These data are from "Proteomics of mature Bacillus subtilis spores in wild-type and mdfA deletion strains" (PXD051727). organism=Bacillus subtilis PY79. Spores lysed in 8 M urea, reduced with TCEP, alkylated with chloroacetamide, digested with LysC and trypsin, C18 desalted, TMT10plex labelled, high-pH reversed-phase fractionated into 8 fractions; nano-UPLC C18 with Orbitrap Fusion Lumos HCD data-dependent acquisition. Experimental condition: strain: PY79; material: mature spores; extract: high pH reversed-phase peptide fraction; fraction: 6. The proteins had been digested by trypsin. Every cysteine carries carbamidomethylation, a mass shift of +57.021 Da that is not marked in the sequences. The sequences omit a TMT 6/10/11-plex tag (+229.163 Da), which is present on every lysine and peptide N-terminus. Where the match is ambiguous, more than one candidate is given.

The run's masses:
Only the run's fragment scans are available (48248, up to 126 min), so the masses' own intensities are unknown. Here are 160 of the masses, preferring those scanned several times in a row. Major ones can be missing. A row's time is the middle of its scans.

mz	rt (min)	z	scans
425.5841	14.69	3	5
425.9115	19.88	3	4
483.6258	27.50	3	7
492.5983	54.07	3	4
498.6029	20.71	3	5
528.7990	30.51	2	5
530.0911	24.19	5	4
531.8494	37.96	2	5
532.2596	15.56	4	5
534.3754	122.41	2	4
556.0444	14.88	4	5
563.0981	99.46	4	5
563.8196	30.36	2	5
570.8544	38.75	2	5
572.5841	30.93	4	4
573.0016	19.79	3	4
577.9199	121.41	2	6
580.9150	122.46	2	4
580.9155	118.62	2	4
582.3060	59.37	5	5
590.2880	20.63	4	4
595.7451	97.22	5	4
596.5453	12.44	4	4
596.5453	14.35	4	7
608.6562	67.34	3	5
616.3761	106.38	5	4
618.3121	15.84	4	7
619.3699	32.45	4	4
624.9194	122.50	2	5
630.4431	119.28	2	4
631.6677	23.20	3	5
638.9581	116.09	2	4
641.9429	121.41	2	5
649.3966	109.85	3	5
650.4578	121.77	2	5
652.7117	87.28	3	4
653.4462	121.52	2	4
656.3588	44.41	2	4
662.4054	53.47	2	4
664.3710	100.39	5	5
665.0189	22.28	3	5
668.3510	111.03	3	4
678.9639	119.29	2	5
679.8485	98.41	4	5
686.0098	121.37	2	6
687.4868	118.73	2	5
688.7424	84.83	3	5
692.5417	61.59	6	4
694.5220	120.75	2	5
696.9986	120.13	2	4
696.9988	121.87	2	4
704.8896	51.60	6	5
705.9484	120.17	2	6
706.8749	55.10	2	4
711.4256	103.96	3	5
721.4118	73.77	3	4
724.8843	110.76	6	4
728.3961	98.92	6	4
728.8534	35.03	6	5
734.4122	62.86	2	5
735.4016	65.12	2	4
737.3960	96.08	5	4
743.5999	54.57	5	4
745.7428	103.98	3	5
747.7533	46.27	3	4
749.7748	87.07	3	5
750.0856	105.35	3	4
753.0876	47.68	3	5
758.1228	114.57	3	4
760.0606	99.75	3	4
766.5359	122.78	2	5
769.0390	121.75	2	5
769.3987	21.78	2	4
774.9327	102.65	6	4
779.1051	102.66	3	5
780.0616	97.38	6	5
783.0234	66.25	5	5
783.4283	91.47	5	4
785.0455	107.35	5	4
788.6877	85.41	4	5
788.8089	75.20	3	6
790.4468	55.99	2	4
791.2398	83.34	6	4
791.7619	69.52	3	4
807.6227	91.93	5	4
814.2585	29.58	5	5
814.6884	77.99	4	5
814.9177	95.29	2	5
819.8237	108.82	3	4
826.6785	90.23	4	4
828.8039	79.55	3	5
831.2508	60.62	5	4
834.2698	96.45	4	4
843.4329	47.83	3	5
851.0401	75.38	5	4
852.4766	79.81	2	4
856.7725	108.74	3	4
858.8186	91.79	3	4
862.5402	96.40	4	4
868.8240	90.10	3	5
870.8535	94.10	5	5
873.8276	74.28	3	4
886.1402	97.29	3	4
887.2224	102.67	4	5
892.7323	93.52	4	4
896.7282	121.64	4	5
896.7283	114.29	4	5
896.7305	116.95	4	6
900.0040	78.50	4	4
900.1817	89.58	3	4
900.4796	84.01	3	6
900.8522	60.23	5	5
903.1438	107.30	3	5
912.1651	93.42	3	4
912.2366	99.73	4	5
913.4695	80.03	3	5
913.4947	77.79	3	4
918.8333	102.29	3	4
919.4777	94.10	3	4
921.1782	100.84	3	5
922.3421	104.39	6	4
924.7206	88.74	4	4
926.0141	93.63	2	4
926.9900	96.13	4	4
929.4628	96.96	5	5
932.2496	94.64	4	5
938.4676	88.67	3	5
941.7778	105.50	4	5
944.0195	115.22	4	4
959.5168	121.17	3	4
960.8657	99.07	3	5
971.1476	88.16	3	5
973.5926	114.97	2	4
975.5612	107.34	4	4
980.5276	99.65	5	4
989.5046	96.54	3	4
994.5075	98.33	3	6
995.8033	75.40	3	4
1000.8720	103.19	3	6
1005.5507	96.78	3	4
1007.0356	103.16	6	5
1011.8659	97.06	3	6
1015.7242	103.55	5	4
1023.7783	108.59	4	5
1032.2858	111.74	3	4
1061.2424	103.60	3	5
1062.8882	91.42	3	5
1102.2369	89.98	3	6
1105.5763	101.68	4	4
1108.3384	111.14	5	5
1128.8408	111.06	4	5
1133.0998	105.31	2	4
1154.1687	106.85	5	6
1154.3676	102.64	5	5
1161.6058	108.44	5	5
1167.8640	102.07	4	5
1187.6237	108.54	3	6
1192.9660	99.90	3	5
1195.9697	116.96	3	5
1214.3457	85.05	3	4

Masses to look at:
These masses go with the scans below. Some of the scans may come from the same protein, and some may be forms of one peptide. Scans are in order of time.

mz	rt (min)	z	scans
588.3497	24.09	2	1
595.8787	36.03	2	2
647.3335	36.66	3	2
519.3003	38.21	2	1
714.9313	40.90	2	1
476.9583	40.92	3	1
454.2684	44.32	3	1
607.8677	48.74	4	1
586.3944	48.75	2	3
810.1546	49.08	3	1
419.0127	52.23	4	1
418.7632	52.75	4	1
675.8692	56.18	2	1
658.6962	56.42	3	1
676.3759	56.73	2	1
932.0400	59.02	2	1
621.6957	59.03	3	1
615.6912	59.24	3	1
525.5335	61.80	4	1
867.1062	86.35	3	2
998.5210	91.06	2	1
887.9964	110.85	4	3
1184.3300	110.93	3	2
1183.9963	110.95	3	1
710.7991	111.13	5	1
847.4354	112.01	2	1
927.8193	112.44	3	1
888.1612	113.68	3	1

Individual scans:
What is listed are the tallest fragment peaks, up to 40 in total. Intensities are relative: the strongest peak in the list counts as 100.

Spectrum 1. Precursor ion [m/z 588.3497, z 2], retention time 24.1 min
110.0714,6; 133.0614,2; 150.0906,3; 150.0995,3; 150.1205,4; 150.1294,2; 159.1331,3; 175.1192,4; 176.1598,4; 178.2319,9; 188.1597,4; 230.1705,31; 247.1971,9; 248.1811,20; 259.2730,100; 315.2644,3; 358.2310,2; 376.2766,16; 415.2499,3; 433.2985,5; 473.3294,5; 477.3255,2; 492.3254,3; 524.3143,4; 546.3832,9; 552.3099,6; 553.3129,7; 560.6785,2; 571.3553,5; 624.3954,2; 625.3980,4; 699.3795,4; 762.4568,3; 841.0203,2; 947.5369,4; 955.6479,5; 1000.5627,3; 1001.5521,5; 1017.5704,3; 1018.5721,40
Candidates, best first:
  GAGHFTK	probable
Marked peaks: Imm-H at 110.0714, whole tag at 230.1705, b2 at 358.2310, y1 at 376.2766, b3 at 415.2499, y2 at 477.3255, a4 at 524.3143, b4 at 552.3099, y3 at 624.3954, b5 at 699.3795

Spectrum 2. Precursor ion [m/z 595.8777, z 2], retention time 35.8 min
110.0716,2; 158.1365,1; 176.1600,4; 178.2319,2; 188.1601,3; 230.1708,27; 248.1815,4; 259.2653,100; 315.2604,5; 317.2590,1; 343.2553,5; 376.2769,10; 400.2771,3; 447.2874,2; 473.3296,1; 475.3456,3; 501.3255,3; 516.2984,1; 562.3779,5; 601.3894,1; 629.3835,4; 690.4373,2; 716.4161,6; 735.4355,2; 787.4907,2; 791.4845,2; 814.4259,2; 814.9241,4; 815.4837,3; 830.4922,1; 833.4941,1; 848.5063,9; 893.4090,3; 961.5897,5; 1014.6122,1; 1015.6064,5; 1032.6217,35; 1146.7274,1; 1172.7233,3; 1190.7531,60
Candidates, best first:
  LGTQSVK	confident
Marked peaks: whole tag at 230.1708, a1 at 315.2604, b1 at 343.2553, y1 at 376.2769, b2 at 400.2771, a3 at 473.3296, y2 at 475.3456, b3 at 501.3255, y3 at 562.3779, a4 at 601.3894, b4 at 629.3835, y4 at 690.4373, b5 at 716.4161, a6 at 787.4907, y5 at 791.4845, b6 at 815.4837, y6-18 at 830.4922, y6 at 848.5063, prec at 1190.7531

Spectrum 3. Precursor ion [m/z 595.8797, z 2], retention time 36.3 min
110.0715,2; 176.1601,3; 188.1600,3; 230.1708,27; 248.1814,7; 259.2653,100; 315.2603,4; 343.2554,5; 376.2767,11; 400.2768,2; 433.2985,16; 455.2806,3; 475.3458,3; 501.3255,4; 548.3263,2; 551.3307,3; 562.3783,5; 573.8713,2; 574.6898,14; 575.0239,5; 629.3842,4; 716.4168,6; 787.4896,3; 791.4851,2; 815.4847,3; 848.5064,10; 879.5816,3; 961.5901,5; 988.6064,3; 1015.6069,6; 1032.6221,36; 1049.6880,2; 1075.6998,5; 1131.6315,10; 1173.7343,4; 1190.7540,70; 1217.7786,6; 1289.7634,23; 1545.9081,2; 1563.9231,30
Same precursor as scan 2. Shared peaks include scan 2's b4, b5, b6, y1, y2, y3, y5 and y6.
Candidates, best first:
  LGTQSVK	probable
Marked peaks: whole tag at 230.1708, a1 at 315.2603, b1 at 343.2554, y1 at 376.2767, b2 at 400.2768, y2 at 475.3458, b3 at 501.3255, y3 at 562.3783, b4 at 629.3842, b5 at 716.4168, a6 at 787.4896, y5 at 791.4851, b6 at 815.4847, y6 at 848.5064, prec at 1190.7540

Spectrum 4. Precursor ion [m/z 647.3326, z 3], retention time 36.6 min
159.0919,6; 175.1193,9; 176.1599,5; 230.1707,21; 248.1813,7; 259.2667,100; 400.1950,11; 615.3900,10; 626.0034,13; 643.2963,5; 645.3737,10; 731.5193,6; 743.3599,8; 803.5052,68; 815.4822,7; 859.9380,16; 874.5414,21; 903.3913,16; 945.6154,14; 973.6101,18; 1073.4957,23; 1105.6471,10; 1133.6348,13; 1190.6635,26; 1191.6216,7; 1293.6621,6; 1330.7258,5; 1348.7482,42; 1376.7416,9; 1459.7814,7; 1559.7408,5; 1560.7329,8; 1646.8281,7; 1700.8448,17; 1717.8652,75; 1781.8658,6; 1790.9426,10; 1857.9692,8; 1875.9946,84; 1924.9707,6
Candidates, best first:
  TKDAVCGWM[+15.9949]QNR	confident
Marked peaks: Imm-W at 159.0919, y1 at 175.1193, whole tag at 230.1707, y3-17 at 400.1950, prec-64^3 at 626.0034, y6-64 at 743.3599, b3 at 803.5052, b4 at 874.5414, y7-64 at 903.3913, a5 at 945.6154, b5 at 973.6101, y9-64 at 1073.4957, a6 at 1105.6471, b6 at 1133.6348, b7 at 1190.6635, a8 at 1348.7482, b8 at 1376.7416, b9-64 at 1459.7814

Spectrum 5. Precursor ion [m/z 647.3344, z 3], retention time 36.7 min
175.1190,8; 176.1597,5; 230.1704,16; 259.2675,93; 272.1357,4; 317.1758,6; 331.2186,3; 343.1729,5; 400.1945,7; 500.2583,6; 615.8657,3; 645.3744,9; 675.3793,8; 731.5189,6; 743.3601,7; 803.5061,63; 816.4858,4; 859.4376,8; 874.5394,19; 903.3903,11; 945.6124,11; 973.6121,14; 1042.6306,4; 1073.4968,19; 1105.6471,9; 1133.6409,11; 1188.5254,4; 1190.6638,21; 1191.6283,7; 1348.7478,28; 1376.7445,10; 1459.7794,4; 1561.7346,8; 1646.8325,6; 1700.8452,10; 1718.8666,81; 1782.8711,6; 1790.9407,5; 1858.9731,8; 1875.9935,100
Same precursor as scan 4 and at about the same time. Recurring here: scan 4's b3, b4, b5, b6, b7, b8 and y1.
Candidates, best first:
  TKDAVCGWM[+15.9949]QNR	confident
Marked peaks: y1 at 175.1190, whole tag at 230.1704, y2-17 at 272.1357, b1 at 331.2186, y3-17 at 400.1945, y4-64 at 500.2583, y6-64 at 743.3601, b3 at 803.5061, b4 at 874.5394, y7-64 at 903.3903, a5 at 945.6124, b5 at 973.6121, y9-64 at 1073.4968, a6 at 1105.6471, b6 at 1133.6409, y10-64 at 1188.5254, b7 at 1190.6638, a8 at 1348.7478, b8 at 1376.7445, b9-64 at 1459.7794

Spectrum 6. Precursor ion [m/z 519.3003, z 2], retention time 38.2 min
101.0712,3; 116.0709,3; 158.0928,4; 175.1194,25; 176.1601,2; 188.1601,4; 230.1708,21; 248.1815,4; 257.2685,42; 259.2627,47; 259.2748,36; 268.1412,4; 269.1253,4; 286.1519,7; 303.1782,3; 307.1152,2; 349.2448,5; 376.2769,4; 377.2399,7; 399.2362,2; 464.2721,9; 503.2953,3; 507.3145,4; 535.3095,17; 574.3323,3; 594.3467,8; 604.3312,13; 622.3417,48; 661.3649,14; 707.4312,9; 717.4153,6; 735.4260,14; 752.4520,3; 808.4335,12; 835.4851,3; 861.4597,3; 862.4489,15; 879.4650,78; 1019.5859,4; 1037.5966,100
Candidates, best first:
  FSASLQR	confident
Marked peaks: Imm-Q at 101.0712, y1-17 at 158.0928, y1 at 175.1194, whole tag at 230.1708, y2-17 at 286.1519, y2 at 303.1782, a1 at 349.2448, b1 at 377.2399, y3-17 at 399.2362, b2 at 464.2721, y4 at 503.2953, a3 at 507.3145, b3 at 535.3095, y5 at 574.3323, a4 at 594.3467, b4-18 at 604.3312, b4 at 622.3417, y6 at 661.3649, a5 at 707.4312, b5-18 at 717.4153, b5 at 735.4260, prec at 1037.5966

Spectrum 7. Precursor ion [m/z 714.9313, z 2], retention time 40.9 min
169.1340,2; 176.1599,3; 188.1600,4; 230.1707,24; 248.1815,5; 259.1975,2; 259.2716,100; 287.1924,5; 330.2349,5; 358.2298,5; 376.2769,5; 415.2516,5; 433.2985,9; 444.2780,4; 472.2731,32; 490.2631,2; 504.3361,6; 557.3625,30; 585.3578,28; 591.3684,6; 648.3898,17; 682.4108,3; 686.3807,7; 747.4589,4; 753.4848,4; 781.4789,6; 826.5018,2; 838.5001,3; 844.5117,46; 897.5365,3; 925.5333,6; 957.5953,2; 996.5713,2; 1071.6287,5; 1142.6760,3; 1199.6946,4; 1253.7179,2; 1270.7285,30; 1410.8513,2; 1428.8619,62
Candidates, best first:
  GAGGLPVGSAGK	confident
Marked peaks: whole tag at 230.1707, a1 at 259.1975, b1 at 287.1924, a2 at 330.2349, b2 at 358.2298, y1 at 376.2769, b3 at 415.2516, y2 at 433.2985, a4 at 444.2780, b4 at 472.2731, y3 at 504.3361, a5 at 557.3625, b5 at 585.3578, y4 at 591.3684, y5 at 648.3898, b6 at 682.4108, y6 at 747.4589, a7 at 753.4848, b7 at 781.4789, y7-18 at 826.5018, b8 at 838.5001, y7 at 844.5117, a9 at 897.5365, b9 at 925.5333, y8 at 957.5953, b10 at 996.5713, y11 at 1142.6760, prec at 1428.8619

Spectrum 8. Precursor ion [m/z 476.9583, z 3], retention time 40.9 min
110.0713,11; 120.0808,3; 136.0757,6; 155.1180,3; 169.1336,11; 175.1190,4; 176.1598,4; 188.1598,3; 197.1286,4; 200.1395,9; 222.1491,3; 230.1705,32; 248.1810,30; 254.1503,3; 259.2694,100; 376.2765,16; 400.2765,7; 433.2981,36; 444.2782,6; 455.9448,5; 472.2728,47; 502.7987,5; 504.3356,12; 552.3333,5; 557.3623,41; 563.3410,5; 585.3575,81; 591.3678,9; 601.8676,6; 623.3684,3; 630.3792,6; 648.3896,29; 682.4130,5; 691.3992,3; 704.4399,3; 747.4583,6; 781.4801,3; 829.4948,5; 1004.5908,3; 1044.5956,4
The same neutral mass as scan 7, in a different charge state and at about the same time. The peaks in common include that scan's b6, b7, y1, y2, y3, y4, y5 and y6.
Candidates, best first:
  GAGGLPVGSAGK	confident
Marked peaks: internal PV-28 at 169.1336, internal PV at 197.1286, whole tag at 230.1705, internal PVG at 254.1503, y1 at 376.2765, y2 at 433.2981, a4 at 444.2782, b4 at 472.2728, y3 at 504.3356, a5 at 557.3623, b5 at 585.3575, y4 at 591.3678, y5-18 at 630.3792, y5 at 648.3896, b6 at 682.4130, y6 at 747.4583, b7 at 781.4801

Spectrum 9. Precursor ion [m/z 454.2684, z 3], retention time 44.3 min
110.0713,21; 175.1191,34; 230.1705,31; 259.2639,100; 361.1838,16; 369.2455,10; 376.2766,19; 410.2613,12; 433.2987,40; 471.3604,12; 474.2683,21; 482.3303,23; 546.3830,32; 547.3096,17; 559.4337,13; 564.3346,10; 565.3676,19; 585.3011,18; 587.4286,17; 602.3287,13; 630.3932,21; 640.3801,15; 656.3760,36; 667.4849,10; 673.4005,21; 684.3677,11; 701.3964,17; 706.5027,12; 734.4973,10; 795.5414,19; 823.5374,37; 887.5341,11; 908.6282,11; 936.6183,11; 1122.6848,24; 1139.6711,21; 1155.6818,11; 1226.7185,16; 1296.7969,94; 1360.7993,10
Candidates, best first:
  RLM[+15.9949]LQIADR	confident
Marked peaks: y1 at 175.1191, whole tag at 230.1705, y3 at 361.1838, a2 at 471.3604, y4 at 474.2683, b2-17 at 482.3303, y5-17 at 585.3011, y5 at 602.3287, b5-64 at 823.5374, b5 at 887.5341, b6-64 at 936.6183, b8-64 at 1122.6848, prec at 1360.7993

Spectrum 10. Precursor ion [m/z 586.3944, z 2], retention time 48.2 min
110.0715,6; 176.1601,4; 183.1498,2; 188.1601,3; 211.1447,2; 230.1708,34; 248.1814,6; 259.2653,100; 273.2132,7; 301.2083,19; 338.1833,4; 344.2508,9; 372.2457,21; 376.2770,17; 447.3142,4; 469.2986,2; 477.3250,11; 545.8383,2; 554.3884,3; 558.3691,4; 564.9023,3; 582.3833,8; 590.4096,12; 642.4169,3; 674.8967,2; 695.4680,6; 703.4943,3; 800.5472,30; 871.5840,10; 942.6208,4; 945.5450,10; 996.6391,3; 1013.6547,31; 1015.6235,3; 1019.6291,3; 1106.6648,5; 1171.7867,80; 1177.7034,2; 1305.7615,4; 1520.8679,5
Candidates, best first:
  AAPILTK	confident
Marked peaks: whole tag at 230.1708, a1 at 273.2132, b1 at 301.2083, a2 at 344.2508, b2 at 372.2457, y1 at 376.2770, b3 at 469.2986, y2 at 477.3250, a4 at 554.3884, b4 at 582.3833, y3 at 590.4096, b5 at 695.4680, y4 at 703.4943, y5 at 800.5472, y6 at 871.5840, prec at 1171.7867

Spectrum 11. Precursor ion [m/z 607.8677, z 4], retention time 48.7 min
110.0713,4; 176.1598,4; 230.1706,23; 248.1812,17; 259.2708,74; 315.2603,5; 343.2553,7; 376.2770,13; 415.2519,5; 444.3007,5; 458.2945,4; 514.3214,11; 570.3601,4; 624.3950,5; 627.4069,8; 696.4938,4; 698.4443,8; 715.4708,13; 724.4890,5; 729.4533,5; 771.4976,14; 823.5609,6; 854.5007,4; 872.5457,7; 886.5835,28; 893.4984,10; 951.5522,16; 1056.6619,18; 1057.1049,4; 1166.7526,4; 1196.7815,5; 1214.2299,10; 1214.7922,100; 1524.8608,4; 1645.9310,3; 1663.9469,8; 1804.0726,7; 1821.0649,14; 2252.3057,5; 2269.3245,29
Candidates, best first:
  AIKDQYKPGDTFK as its M+1 isotope	likely
Marked peaks: whole tag at 230.1706, y1 at 376.2770, y3 at 624.3950, b4 at 886.5835, y6 at 893.4984, prec^2 at 1214.2299, y9-17 at 1524.8608, b10 at 1804.0726

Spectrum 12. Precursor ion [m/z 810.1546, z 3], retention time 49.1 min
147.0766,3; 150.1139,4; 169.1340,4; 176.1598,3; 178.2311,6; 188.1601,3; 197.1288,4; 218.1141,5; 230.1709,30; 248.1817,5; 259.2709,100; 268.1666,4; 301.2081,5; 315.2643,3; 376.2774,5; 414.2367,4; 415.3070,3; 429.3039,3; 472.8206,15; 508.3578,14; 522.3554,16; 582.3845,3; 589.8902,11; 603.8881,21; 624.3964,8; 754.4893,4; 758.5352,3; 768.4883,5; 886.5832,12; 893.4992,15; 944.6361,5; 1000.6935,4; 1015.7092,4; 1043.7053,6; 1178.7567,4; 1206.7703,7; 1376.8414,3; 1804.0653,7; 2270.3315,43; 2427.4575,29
Candidates, best first:
  AIKDQYKPGDTFK as its M+1 isotope	probable
Marked peaks: whole tag at 230.1709, b1 at 301.2081, y1 at 376.2774, y3 at 624.3964, b4 at 886.5832, y6 at 893.4992, b10 at 1804.0653, prec at 2427.4575

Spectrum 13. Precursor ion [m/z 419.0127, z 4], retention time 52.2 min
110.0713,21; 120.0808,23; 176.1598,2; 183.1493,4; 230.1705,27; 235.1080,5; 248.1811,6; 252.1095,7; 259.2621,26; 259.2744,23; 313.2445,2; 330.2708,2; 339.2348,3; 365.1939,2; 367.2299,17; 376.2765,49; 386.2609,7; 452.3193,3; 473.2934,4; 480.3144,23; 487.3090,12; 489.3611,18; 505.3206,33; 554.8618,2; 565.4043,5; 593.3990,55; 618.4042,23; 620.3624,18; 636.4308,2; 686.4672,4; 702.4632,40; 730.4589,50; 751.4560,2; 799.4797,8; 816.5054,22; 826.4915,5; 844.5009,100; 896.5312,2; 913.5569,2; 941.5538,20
Candidates, best first:
  HILHNPLLEK as its M+1 isotope	confident
Marked peaks: Imm-H at 110.0713, whole tag at 230.1705, internal HN at 252.1095, a1 at 339.2348, internal LHN at 365.1939, b1 at 367.2299, y1 at 376.2765, a2 at 452.3193, b2 at 480.3144, y2-18 at 487.3090, y2 at 505.3206, a3 at 565.4043, b3 at 593.3990, y3 at 618.4042, a4 at 702.4632, b4 at 730.4589, a5 at 816.5054, b5-18 at 826.4915, b5 at 844.5009, a6 at 913.5569, b6 at 941.5538

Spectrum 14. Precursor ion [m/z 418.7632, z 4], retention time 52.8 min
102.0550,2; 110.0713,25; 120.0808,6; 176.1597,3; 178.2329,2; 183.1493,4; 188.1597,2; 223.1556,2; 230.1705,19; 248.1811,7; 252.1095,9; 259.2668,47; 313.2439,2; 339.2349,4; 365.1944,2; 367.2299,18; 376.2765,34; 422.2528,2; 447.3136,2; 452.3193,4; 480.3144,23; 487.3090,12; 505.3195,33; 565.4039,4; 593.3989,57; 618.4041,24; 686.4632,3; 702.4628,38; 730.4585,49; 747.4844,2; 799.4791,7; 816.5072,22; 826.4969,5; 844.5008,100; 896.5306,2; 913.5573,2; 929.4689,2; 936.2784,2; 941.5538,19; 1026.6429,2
Candidates, best first:
  HILHNPLLEK	confident
Marked peaks: Imm-E at 102.0550, Imm-H at 110.0713, whole tag at 230.1705, internal HN at 252.1095, a1 at 339.2349, internal LHN at 365.1944, b1 at 367.2299, y1 at 376.2765, a2 at 452.3193, b2 at 480.3144, y2-18 at 487.3090, y2 at 505.3195, a3 at 565.4039, b3 at 593.3989, y3 at 618.4041, a4 at 702.4628, b4 at 730.4585, a5 at 816.5072, b5-18 at 826.4969, b5 at 844.5008, a6 at 913.5573, b6 at 941.5538

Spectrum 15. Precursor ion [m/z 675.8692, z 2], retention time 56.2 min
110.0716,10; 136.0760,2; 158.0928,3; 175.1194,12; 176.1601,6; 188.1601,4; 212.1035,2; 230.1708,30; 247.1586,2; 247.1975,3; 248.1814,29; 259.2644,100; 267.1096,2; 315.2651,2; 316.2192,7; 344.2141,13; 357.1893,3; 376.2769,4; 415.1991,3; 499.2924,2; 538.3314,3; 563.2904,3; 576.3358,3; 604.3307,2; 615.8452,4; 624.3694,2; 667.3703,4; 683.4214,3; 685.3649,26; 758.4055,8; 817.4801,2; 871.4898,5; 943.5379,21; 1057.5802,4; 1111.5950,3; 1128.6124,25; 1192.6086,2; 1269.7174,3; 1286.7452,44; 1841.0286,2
Candidates, best first:
  NPYAM[+15.9949]ILAGR	probable
Marked peaks: Imm-Y at 136.0760, y1-17 at 158.0928, y1 at 175.1194, whole tag at 230.1708, a1 at 316.2192, b1 at 344.2141, a3 at 576.3358, b3 at 604.3307, prec-17^2 at 667.3703, y7-64 at 683.4214, b5-64 at 758.4055, b6-64 at 871.4898, y9-64 at 943.5379

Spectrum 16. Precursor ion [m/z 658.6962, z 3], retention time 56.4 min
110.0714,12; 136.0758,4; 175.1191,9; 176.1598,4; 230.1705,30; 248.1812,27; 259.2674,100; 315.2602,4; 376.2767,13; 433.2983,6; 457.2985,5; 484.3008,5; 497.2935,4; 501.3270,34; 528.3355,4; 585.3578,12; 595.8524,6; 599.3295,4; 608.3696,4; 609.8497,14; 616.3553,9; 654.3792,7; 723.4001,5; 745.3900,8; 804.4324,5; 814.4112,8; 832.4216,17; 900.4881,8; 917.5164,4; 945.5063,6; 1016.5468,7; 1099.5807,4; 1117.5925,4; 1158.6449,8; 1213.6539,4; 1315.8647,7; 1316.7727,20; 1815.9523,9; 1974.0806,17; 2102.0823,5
Candidates, best first:
  LNAGCSLATLQDGLRR	confident
Marked peaks: y1 at 175.1191, whole tag at 230.1705, a1 at 315.2602, b2 at 457.2985, y4-17 at 484.3008, y4 at 501.3270, b3 at 528.3355, b4 at 585.3578, y5-17 at 599.3295, y5 at 616.3553, b5 at 745.3900, b6-18 at 814.4112, b6 at 832.4216, b15^2 at 900.4881, a7 at 917.5164, b7 at 945.5063, b8 at 1016.5468, b9-18 at 1099.5807, b9 at 1117.5925, b10-17 at 1213.6539, prec at 1974.0806

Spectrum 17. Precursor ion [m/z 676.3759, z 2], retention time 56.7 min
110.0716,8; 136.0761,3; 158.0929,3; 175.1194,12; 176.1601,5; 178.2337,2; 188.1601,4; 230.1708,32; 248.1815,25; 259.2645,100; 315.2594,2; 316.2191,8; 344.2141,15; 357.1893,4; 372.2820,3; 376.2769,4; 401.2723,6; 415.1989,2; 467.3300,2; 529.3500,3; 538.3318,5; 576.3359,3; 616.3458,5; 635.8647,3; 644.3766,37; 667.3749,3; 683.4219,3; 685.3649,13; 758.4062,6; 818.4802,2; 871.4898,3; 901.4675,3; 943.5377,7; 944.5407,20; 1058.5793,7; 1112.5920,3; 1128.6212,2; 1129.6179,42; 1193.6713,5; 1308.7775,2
Candidates, best first:
  NPYAM[+15.9949]ILAGR as its M+1 isotope	possible
Marked peaks: Imm-Y at 136.0761, y1-17 at 158.0929, y1 at 175.1194, whole tag at 230.1708, a1 at 316.2191, b1 at 344.2141, y5 at 529.3500, a3 at 576.3359, y7-64 at 683.4219, b5-64 at 758.4062, b6-64 at 871.4898, y9-64 at 943.5377, y9-64+i at 944.5407

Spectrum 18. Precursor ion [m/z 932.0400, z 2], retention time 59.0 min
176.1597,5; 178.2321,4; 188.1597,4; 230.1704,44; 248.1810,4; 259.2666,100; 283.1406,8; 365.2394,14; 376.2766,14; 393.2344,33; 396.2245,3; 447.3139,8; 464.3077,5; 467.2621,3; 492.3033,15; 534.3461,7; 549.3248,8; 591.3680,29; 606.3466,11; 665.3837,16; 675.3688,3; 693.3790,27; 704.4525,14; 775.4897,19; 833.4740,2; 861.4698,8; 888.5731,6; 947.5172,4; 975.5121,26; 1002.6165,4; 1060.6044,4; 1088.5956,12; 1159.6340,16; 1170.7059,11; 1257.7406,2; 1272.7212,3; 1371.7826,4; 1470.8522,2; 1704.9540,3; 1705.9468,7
Candidates, best first:
  YVGGSPANIAIGSAK	confident
Marked peaks: whole tag at 230.1704, internal PAN at 283.1406, a1 at 365.2394, y1 at 376.2766, b1 at 393.2344, internal PANI at 396.2245, y2 at 447.3139, a2 at 464.3077, internal PANIA at 467.2621, b2 at 492.3033, y3 at 534.3461, b3 at 549.3248, y4 at 591.3680, b4 at 606.3466, a5 at 665.3837, b5-18 at 675.3688, b5 at 693.3790, y5 at 704.4525, y6 at 775.4897, a7 at 833.4740, b7 at 861.4698, y7 at 888.5731, a8 at 947.5172, b8 at 975.5121, y8 at 1002.6165, a9 at 1060.6044, b9 at 1088.5956, b10 at 1159.6340, y10 at 1170.7059, y11 at 1257.7406, b11 at 1272.7212, y13 at 1371.7826, y14 at 1470.8522

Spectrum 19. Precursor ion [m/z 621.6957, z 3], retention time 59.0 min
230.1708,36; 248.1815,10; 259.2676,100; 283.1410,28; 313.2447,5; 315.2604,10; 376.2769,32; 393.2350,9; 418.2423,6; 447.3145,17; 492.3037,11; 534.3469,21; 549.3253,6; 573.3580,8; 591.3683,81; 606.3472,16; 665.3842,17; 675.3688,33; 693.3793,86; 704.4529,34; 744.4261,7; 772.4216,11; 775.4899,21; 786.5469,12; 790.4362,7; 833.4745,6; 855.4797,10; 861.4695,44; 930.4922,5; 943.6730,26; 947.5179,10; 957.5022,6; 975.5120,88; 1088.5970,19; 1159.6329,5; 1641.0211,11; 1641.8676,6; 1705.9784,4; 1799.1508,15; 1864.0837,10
The same neutral mass as scan 18, in a different charge state and at about the same time. Recurring here: scan 18's b9, b10, y1, y2, y3, y4, y5 and y6.
Candidates, best first:
  YVGGSPANIAIGSAK	confident
Marked peaks: whole tag at 230.1708, internal PAN at 283.1410, y1 at 376.2769, b1 at 393.2350, y2 at 447.3145, b2 at 492.3037, y3 at 534.3469, b3 at 549.3253, y4-18 at 573.3580, y4 at 591.3683, b4 at 606.3472, a5 at 665.3842, b5-18 at 675.3688, b5 at 693.3793, y5 at 704.4529, b6-18 at 772.4216, y6 at 775.4899, b6 at 790.4362, a7 at 833.4745, b7 at 861.4695, a8 at 947.5179, b8-18 at 957.5022, b8 at 975.5120, b9 at 1088.5970, b10 at 1159.6329

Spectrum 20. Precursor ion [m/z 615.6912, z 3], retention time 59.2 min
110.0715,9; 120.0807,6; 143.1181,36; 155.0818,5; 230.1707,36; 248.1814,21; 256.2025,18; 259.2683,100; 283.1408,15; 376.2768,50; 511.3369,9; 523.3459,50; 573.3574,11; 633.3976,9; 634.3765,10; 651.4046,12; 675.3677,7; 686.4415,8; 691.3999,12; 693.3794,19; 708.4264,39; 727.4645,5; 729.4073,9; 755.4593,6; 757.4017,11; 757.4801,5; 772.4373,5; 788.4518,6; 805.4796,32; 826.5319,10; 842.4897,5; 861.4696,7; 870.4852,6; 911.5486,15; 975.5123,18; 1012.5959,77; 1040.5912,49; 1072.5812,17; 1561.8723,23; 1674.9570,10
Relative to scan 19, this peptide measures about 18.01 Da lighter. The peaks in common include that scan's b5, b7, b8 and y1. Shifted by that mass: scan 19's y4 to 573.3574, y5 to 686.4415, y6 to 757.4801.
Candidates, best first:
  YVGGSPANIAIGS[-18.0106]AK	probable
Marked peaks: whole tag at 230.1707, y1 at 376.2768, y4 at 573.3574, b5-18 at 675.3677, y5 at 686.4415, b5 at 693.3794, y6 at 757.4801, b7 at 861.4696, b8 at 975.5123

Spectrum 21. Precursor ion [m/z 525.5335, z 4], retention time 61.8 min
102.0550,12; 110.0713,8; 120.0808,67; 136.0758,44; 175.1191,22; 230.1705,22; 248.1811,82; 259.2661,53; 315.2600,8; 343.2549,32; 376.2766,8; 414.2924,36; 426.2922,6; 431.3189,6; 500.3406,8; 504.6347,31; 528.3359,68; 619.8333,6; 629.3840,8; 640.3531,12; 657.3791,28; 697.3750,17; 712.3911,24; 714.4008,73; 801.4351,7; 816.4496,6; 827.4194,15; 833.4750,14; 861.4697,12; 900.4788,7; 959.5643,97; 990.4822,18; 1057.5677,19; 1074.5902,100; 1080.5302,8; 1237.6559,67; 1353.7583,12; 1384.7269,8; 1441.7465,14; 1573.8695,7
Candidates, best first: not identified

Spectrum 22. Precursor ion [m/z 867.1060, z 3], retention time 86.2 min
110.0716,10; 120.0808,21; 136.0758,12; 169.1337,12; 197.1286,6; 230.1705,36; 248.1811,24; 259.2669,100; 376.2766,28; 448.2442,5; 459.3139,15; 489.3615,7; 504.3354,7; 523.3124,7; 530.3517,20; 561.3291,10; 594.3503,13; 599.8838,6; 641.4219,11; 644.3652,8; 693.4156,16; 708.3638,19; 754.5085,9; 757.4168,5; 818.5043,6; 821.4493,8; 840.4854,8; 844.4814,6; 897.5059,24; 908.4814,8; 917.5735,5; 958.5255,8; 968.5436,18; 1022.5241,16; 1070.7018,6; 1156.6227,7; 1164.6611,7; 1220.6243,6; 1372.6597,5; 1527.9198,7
Candidates, best first:
  AM[+31.9898]LMLSGGFDSPVAGFYAM[+15.9949]K	unlikely
  AMLM[+31.9898]LSGGFDSPVAGFYAM[+15.9949]K	unlikely
Marked peaks, assuming the first: Imm-F at 120.0808, Imm-Y at 136.0758, whole tag at 230.1705, y1 at 376.2766, y2-64 at 459.3139, y2 at 523.3124, y3-64 at 530.3517, y3 at 594.3503, y4-64 at 693.4156, b4 at 708.3638, y4 at 757.4168, b5 at 821.4493, y5-64 at 840.4854, y6-64 at 897.5059, b6 at 908.4814, y7-64 at 968.5436, b8 at 1022.5241, y9-64 at 1164.6611

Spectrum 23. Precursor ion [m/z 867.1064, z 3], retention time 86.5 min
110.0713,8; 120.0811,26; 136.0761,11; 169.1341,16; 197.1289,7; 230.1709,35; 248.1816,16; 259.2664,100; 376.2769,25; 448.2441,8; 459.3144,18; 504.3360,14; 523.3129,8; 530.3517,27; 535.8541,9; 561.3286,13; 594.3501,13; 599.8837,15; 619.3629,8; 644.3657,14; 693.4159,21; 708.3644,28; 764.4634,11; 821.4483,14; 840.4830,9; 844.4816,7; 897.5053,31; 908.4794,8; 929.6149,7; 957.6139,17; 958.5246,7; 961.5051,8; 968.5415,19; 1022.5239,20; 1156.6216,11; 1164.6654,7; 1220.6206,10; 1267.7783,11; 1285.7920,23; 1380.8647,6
Candidates, best first:
  AM[+31.9898]LMLSGGFDSPVAGFYAM[+15.9949]K	unlikely
  AMLM[+31.9898]LSGGFDSPVAGFYAM[+15.9949]K	unlikely
Marked peaks, assuming the first: Imm-F at 120.0811, Imm-Y at 136.0761, whole tag at 230.1709, y1 at 376.2769, y2-64 at 459.3144, y2 at 523.3129, y3-64 at 530.3517, y3 at 594.3501, y4-64 at 693.4159, b4 at 708.3644, b5 at 821.4483, y5-64 at 840.4830, y6-64 at 897.5053, b6 at 908.4794, y6 at 961.5051, y7-64 at 968.5415, b8 at 1022.5239, y9-64 at 1164.6654

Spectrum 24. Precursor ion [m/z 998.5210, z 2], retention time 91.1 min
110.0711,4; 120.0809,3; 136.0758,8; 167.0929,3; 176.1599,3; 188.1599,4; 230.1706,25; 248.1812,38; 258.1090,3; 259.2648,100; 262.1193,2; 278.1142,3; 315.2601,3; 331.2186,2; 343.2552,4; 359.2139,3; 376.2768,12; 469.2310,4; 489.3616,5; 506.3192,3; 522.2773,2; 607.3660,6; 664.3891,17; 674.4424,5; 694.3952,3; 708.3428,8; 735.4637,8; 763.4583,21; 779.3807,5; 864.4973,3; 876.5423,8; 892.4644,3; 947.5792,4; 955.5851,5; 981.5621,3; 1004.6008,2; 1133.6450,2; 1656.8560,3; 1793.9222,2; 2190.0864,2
Candidates, best first: no confident match

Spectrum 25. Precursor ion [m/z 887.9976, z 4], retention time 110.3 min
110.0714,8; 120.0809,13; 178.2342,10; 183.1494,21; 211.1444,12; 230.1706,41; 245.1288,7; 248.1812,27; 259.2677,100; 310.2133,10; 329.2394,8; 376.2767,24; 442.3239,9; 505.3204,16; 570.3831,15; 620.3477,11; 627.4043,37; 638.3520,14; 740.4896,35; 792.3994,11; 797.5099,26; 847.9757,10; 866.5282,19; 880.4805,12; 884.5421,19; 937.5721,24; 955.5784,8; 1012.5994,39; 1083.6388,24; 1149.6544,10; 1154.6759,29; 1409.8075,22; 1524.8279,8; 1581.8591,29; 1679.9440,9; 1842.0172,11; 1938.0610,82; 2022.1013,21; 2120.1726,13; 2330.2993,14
Candidates, best first:
  VLQGIGSAGAAPIVM[+15.9949]PFIGDLFKGDDEK	confident
Marked peaks: Imm-F at 120.0809, internal PI-28 at 183.1494, internal PI at 211.1444, whole tag at 230.1706, internal PF at 245.1288, internal PIV at 310.2133, b1 at 329.2394, y1 at 376.2767, b2 at 442.3239, y2 at 505.3204, b3 at 570.3831, y3 at 620.3477, b4 at 627.4043, b5 at 740.4896, y5 at 792.3994, b6 at 797.5099, y11^2 at 847.9757, b7-18 at 866.5282, b7 at 884.5421, b8-18 at 937.5721, b8 at 955.5784, b9 at 1012.5994, b10 at 1083.6388, y6 at 1149.6544, b11 at 1154.6759, y8 at 1409.8075, y9 at 1524.8279, y10 at 1581.8591, y12 at 1842.0172, y14-64 at 2022.1013

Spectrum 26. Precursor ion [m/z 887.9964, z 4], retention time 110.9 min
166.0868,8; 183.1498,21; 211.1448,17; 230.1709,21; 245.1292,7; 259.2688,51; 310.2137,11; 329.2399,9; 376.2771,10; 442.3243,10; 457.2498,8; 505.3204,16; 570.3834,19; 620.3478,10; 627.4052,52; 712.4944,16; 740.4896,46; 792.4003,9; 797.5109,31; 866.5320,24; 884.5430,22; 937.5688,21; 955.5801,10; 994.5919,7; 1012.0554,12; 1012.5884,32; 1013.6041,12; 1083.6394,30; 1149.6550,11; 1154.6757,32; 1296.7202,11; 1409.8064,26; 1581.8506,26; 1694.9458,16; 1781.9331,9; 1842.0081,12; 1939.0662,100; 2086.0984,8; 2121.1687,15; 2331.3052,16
Same precursor as scan 25. Shared peaks include that scan's y1, y2, y3, y5, y6, y8, y10 and y12.
Candidates, best first:
  VLQGIGSAGAAPIVM[+15.9949]PFIGDLFKGDDEK	confident
Marked peaks: internal PI-28 at 183.1498, internal PI at 211.1448, whole tag at 230.1709, internal PF at 245.1292, internal PIV at 310.2137, b1 at 329.2399, y1 at 376.2771, b2 at 442.3243, internal PIVM[+15.9949] at 457.2498, y2 at 505.3204, b3 at 570.3834, y3 at 620.3478, b4 at 627.4052, a5 at 712.4944, b5 at 740.4896, y5 at 792.4003, b6 at 797.5109, b7-18 at 866.5320, b7 at 884.5430, b8-18 at 937.5688, b8 at 955.5801, b9-18 at 994.5919, b10 at 1083.6394, y6 at 1149.6550, b11 at 1154.6757, y7 at 1296.7202, y8 at 1409.8064, y10 at 1581.8506, y11 at 1694.9458, y12 at 1842.0081, y13 at 1939.0662, y14 at 2086.0984, y15-64 at 2121.1687, y17-64 at 2331.3052

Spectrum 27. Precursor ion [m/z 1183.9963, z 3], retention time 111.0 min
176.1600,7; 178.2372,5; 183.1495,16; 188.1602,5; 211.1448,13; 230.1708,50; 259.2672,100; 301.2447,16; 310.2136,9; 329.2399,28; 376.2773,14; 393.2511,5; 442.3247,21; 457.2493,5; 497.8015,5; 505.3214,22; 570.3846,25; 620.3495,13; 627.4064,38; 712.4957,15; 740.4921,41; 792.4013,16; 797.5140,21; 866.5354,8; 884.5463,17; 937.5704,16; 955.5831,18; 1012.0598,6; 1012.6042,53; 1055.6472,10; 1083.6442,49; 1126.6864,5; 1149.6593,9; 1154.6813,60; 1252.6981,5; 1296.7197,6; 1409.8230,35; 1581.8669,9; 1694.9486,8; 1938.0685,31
Candidates, best first:
  VLQGIGSAGAAPIVM[+15.9949]PFIGDLFKGDDEK as its M+1 isotope	probable
Marked peaks: internal PI-28 at 183.1495, internal PI at 211.1448, whole tag at 230.1708, a1 at 301.2447, internal PIV at 310.2136, b1 at 329.2399, y1 at 376.2773, b2 at 442.3247, internal PIVM[+15.9949] at 457.2493, y2 at 505.3214, b3 at 570.3846, y3 at 620.3495, b4 at 627.4064, a5 at 712.4957, b5 at 740.4921, y5 at 792.4013, b6 at 797.5140, b7-18 at 866.5354, b7 at 884.5463, b8-18 at 937.5704, b8 at 955.5831, b9 at 1012.6042, a10 at 1055.6472, b10 at 1083.6442, a11 at 1126.6864, y6 at 1149.6593, b11 at 1154.6813, y7 at 1296.7197, y8 at 1409.8230, y10 at 1581.8669, y11 at 1694.9486

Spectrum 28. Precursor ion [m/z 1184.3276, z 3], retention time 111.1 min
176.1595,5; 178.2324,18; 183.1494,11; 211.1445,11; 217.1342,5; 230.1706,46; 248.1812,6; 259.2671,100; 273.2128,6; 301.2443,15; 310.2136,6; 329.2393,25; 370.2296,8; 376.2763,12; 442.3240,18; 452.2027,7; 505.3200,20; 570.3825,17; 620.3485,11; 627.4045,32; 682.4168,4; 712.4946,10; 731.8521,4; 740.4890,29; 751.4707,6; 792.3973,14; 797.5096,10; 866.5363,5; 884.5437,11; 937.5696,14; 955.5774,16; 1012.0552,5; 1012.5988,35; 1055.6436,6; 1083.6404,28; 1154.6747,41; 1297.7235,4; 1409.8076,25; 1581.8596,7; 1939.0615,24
Candidates, best first:
  VLQGIGSAGAAPIVM[+15.9949]PFIGDLFKGDDEK as its M+2 isotope	confident
Marked peaks: internal PI-28 at 183.1494, internal PI at 211.1445, whole tag at 230.1706, a1 at 301.2443, internal PIV at 310.2136, b1 at 329.2393, y1 at 376.2763, b2 at 442.3240, y2 at 505.3200, b3 at 570.3825, y3 at 620.3485, b4 at 627.4045, a5 at 712.4946, b5 at 740.4890, y5 at 792.3973, b6 at 797.5096, b7-18 at 866.5363, b7 at 884.5437, b8-18 at 937.5696, b8 at 955.5774, b9 at 1012.5988, a10 at 1055.6436, b10 at 1083.6404, b11 at 1154.6747, y8 at 1409.8076, y10 at 1581.8596, y13 at 1939.0615

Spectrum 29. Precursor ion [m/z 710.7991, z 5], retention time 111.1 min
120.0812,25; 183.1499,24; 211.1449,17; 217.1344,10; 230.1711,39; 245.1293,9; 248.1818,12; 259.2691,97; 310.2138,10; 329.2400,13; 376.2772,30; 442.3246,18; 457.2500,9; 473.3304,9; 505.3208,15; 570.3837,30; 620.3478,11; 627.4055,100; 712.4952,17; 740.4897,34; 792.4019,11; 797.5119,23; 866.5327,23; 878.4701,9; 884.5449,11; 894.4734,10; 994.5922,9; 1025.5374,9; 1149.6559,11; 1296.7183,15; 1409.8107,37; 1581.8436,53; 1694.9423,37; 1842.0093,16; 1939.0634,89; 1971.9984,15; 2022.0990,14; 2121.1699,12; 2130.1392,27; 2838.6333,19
Candidates, best first:
  VLQGIGSAGAAPIVM[+15.9949]PFIGDLFKGDDEK as its M+1 isotope	probable
Marked peaks: Imm-F at 120.0812, internal PI-28 at 183.1499, internal PI at 211.1449, internal PF-28 at 217.1344, whole tag at 230.1711, internal PF at 245.1293, internal PIV at 310.2138, b1 at 329.2400, y1 at 376.2772, b2 at 442.3246, internal PIVM[+15.9949] at 457.2500, y2 at 505.3208, b3 at 570.3837, y3 at 620.3478, b4 at 627.4055, a5 at 712.4952, b5 at 740.4897, y5 at 792.4019, b6 at 797.5119, b7-18 at 866.5327, b7 at 884.5449, b9-18 at 994.5922, y6 at 1149.6559, y7 at 1296.7183, y8 at 1409.8107, y11 at 1694.9423, y12 at 1842.0093, y13 at 1939.0634, y14-64 at 2022.0990, y15-64 at 2121.1699

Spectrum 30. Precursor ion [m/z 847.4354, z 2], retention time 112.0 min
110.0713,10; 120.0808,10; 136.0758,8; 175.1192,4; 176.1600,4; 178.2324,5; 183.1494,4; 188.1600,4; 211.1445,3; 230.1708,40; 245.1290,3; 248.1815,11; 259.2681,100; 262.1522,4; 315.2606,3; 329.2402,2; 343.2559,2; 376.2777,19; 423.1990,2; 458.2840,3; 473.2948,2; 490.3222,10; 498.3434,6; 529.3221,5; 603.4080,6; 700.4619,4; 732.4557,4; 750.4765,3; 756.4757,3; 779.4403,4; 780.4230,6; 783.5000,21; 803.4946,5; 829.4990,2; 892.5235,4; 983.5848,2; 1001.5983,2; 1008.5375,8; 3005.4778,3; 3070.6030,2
Candidates, best first: none found

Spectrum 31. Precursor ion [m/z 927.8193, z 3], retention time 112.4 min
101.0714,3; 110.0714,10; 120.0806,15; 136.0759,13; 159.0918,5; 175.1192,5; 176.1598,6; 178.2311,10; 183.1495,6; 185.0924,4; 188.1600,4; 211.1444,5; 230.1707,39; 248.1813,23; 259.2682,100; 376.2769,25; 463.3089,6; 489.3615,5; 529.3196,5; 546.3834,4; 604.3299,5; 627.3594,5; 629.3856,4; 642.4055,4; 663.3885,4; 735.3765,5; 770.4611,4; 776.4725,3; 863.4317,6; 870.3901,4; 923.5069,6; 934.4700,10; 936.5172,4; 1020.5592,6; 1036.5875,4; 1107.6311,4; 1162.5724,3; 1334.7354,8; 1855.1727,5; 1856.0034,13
Candidates, best first:
  WTSMQAIDN[+0.9840]GIPSTIITESLFAR	possible
  WTSMQAIDNGIPSTIITESLFAR as its M+1 isotope	unlikely
Marked peaks, assuming the first: Imm-Q at 101.0714, Imm-F at 120.0806, Imm-W at 159.0918, y1 at 175.1192, whole tag at 230.1707, b3 at 604.3299, b4 at 735.3765, b5 at 863.4317, b6 at 934.4700, y8 at 936.5172, b8 at 1162.5724, y12 at 1334.7354

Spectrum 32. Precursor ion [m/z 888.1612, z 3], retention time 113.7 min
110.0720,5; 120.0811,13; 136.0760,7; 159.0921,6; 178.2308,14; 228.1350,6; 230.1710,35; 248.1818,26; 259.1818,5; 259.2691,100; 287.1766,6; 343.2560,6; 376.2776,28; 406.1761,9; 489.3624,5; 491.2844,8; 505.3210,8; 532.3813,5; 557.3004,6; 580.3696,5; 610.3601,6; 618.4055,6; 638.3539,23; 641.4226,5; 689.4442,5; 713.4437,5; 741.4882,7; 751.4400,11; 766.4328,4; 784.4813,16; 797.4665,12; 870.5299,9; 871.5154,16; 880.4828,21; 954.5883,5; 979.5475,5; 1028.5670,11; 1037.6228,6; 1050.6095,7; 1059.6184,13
Candidates, best first:
  LPLDEIASIFETWNQGELK as its M+1 isotope	likely
Marked peaks: Imm-F at 120.0811, Imm-W at 159.0921, whole tag at 230.1710, b1 at 343.2560, y1 at 376.2776, y2 at 489.3624, y3 at 618.4055, b5 at 797.4665, b8-18 at 1050.6095

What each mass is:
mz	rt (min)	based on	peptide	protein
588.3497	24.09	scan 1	GAGHFTK	gntZ
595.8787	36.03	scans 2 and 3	LGTQSVK	patB
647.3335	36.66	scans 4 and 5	TKDAVCGWM[+15.9949]QNR	patB
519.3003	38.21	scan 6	FSASLQR	patB
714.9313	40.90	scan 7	GAGGLPVGSAGK	thiI
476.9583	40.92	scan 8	GAGGLPVGSAGK	thiI
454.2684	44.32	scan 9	RLM[+15.9949]LQIADR	thiI
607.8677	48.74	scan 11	AIKDQYKPGDTFK as its M+1 isotope (uncertain)	thiI, if the peptide is right
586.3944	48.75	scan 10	AAPILTK	gntZ
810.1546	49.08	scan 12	AIKDQYKPGDTFK as its M+1 isotope	thiI
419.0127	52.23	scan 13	HILHNPLLEK as its M+1 isotope	patB
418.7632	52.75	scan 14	HILHNPLLEK	patB
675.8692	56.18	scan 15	NPYAM[+15.9949]ILAGR	ymfD
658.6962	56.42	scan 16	LNAGCSLATLQDGLRR	patB
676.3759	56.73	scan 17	NPYAM[+15.9949]ILAGR as its M+1 isotope (only a guess)	ymfD, if the peptide is right
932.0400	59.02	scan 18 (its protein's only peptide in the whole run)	YVGGSPANIAIGSAK	iolC (rests on one peptide)
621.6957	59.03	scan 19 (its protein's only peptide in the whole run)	YVGGSPANIAIGSAK	iolC (rests on one peptide)
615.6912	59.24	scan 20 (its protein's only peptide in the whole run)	YVGGSPANIAIGS[-18.0106]AK	iolC (rests on one peptide)
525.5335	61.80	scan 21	unlabelled	-
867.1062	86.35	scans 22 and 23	AM[+31.9898]LMLSGGFDSPVAGFYAM[+15.9949]K (only a guess)	thiI, if the peptide is right
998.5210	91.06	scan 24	unlabelled	-
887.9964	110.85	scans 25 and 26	VLQGIGSAGAAPIVM[+15.9949]PFIGDLFKGDDEK	ymfD
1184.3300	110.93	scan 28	VLQGIGSAGAAPIVM[+15.9949]PFIGDLFKGDDEK as its M+2 isotope	ymfD
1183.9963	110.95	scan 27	VLQGIGSAGAAPIVM[+15.9949]PFIGDLFKGDDEK as its M+1 isotope	ymfD
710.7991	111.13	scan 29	VLQGIGSAGAAPIVM[+15.9949]PFIGDLFKGDDEK as its M+1 isotope	ymfD
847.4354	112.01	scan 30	unlabelled	-
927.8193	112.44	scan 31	WTSMQAIDN[+0.9840]GIPSTIITESLFAR (uncertain)	gntZ
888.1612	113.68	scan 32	LPLDEIASIFETWNQGELK as its M+1 isotope (uncertain)	gntZ, if the peptide is right

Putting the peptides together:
- Scans 1, 10 and 31: 3 peptides of 6-phosphogluconate dehydrogenase, NAD(+)-dependent, decarboxylating (gntZ, P12013). These scans cover residues 151-157, 175-181 and 264-286 of its 468 residues. Scan 32 may belong here too.
- Scans 2, 3, 4, 5, 6, 13, 14 and 16: 5 peptides of Cystathionine beta-lyase PatB (patB, Q08432). These scans cover residues 10-16, 67-78, 132-141, 257-263 and 366-381 of its 387 residues.
- Scans 7, 8, 9 and 12: 3 peptides of Probable tRNA sulfurtransferase (thiI, O34595). These scans cover residues 95-107, 168-179 and 266-274 of its 401 residues. Scans 11, 22 and 23 may belong here too.
- Scans 15, 25, 26, 27, 28 and 29: 2 peptides of Bacillibactin exporter (ymfD, O31762). These scans cover residues 93-130 of its 402 residues. Scan 17 may belong here too.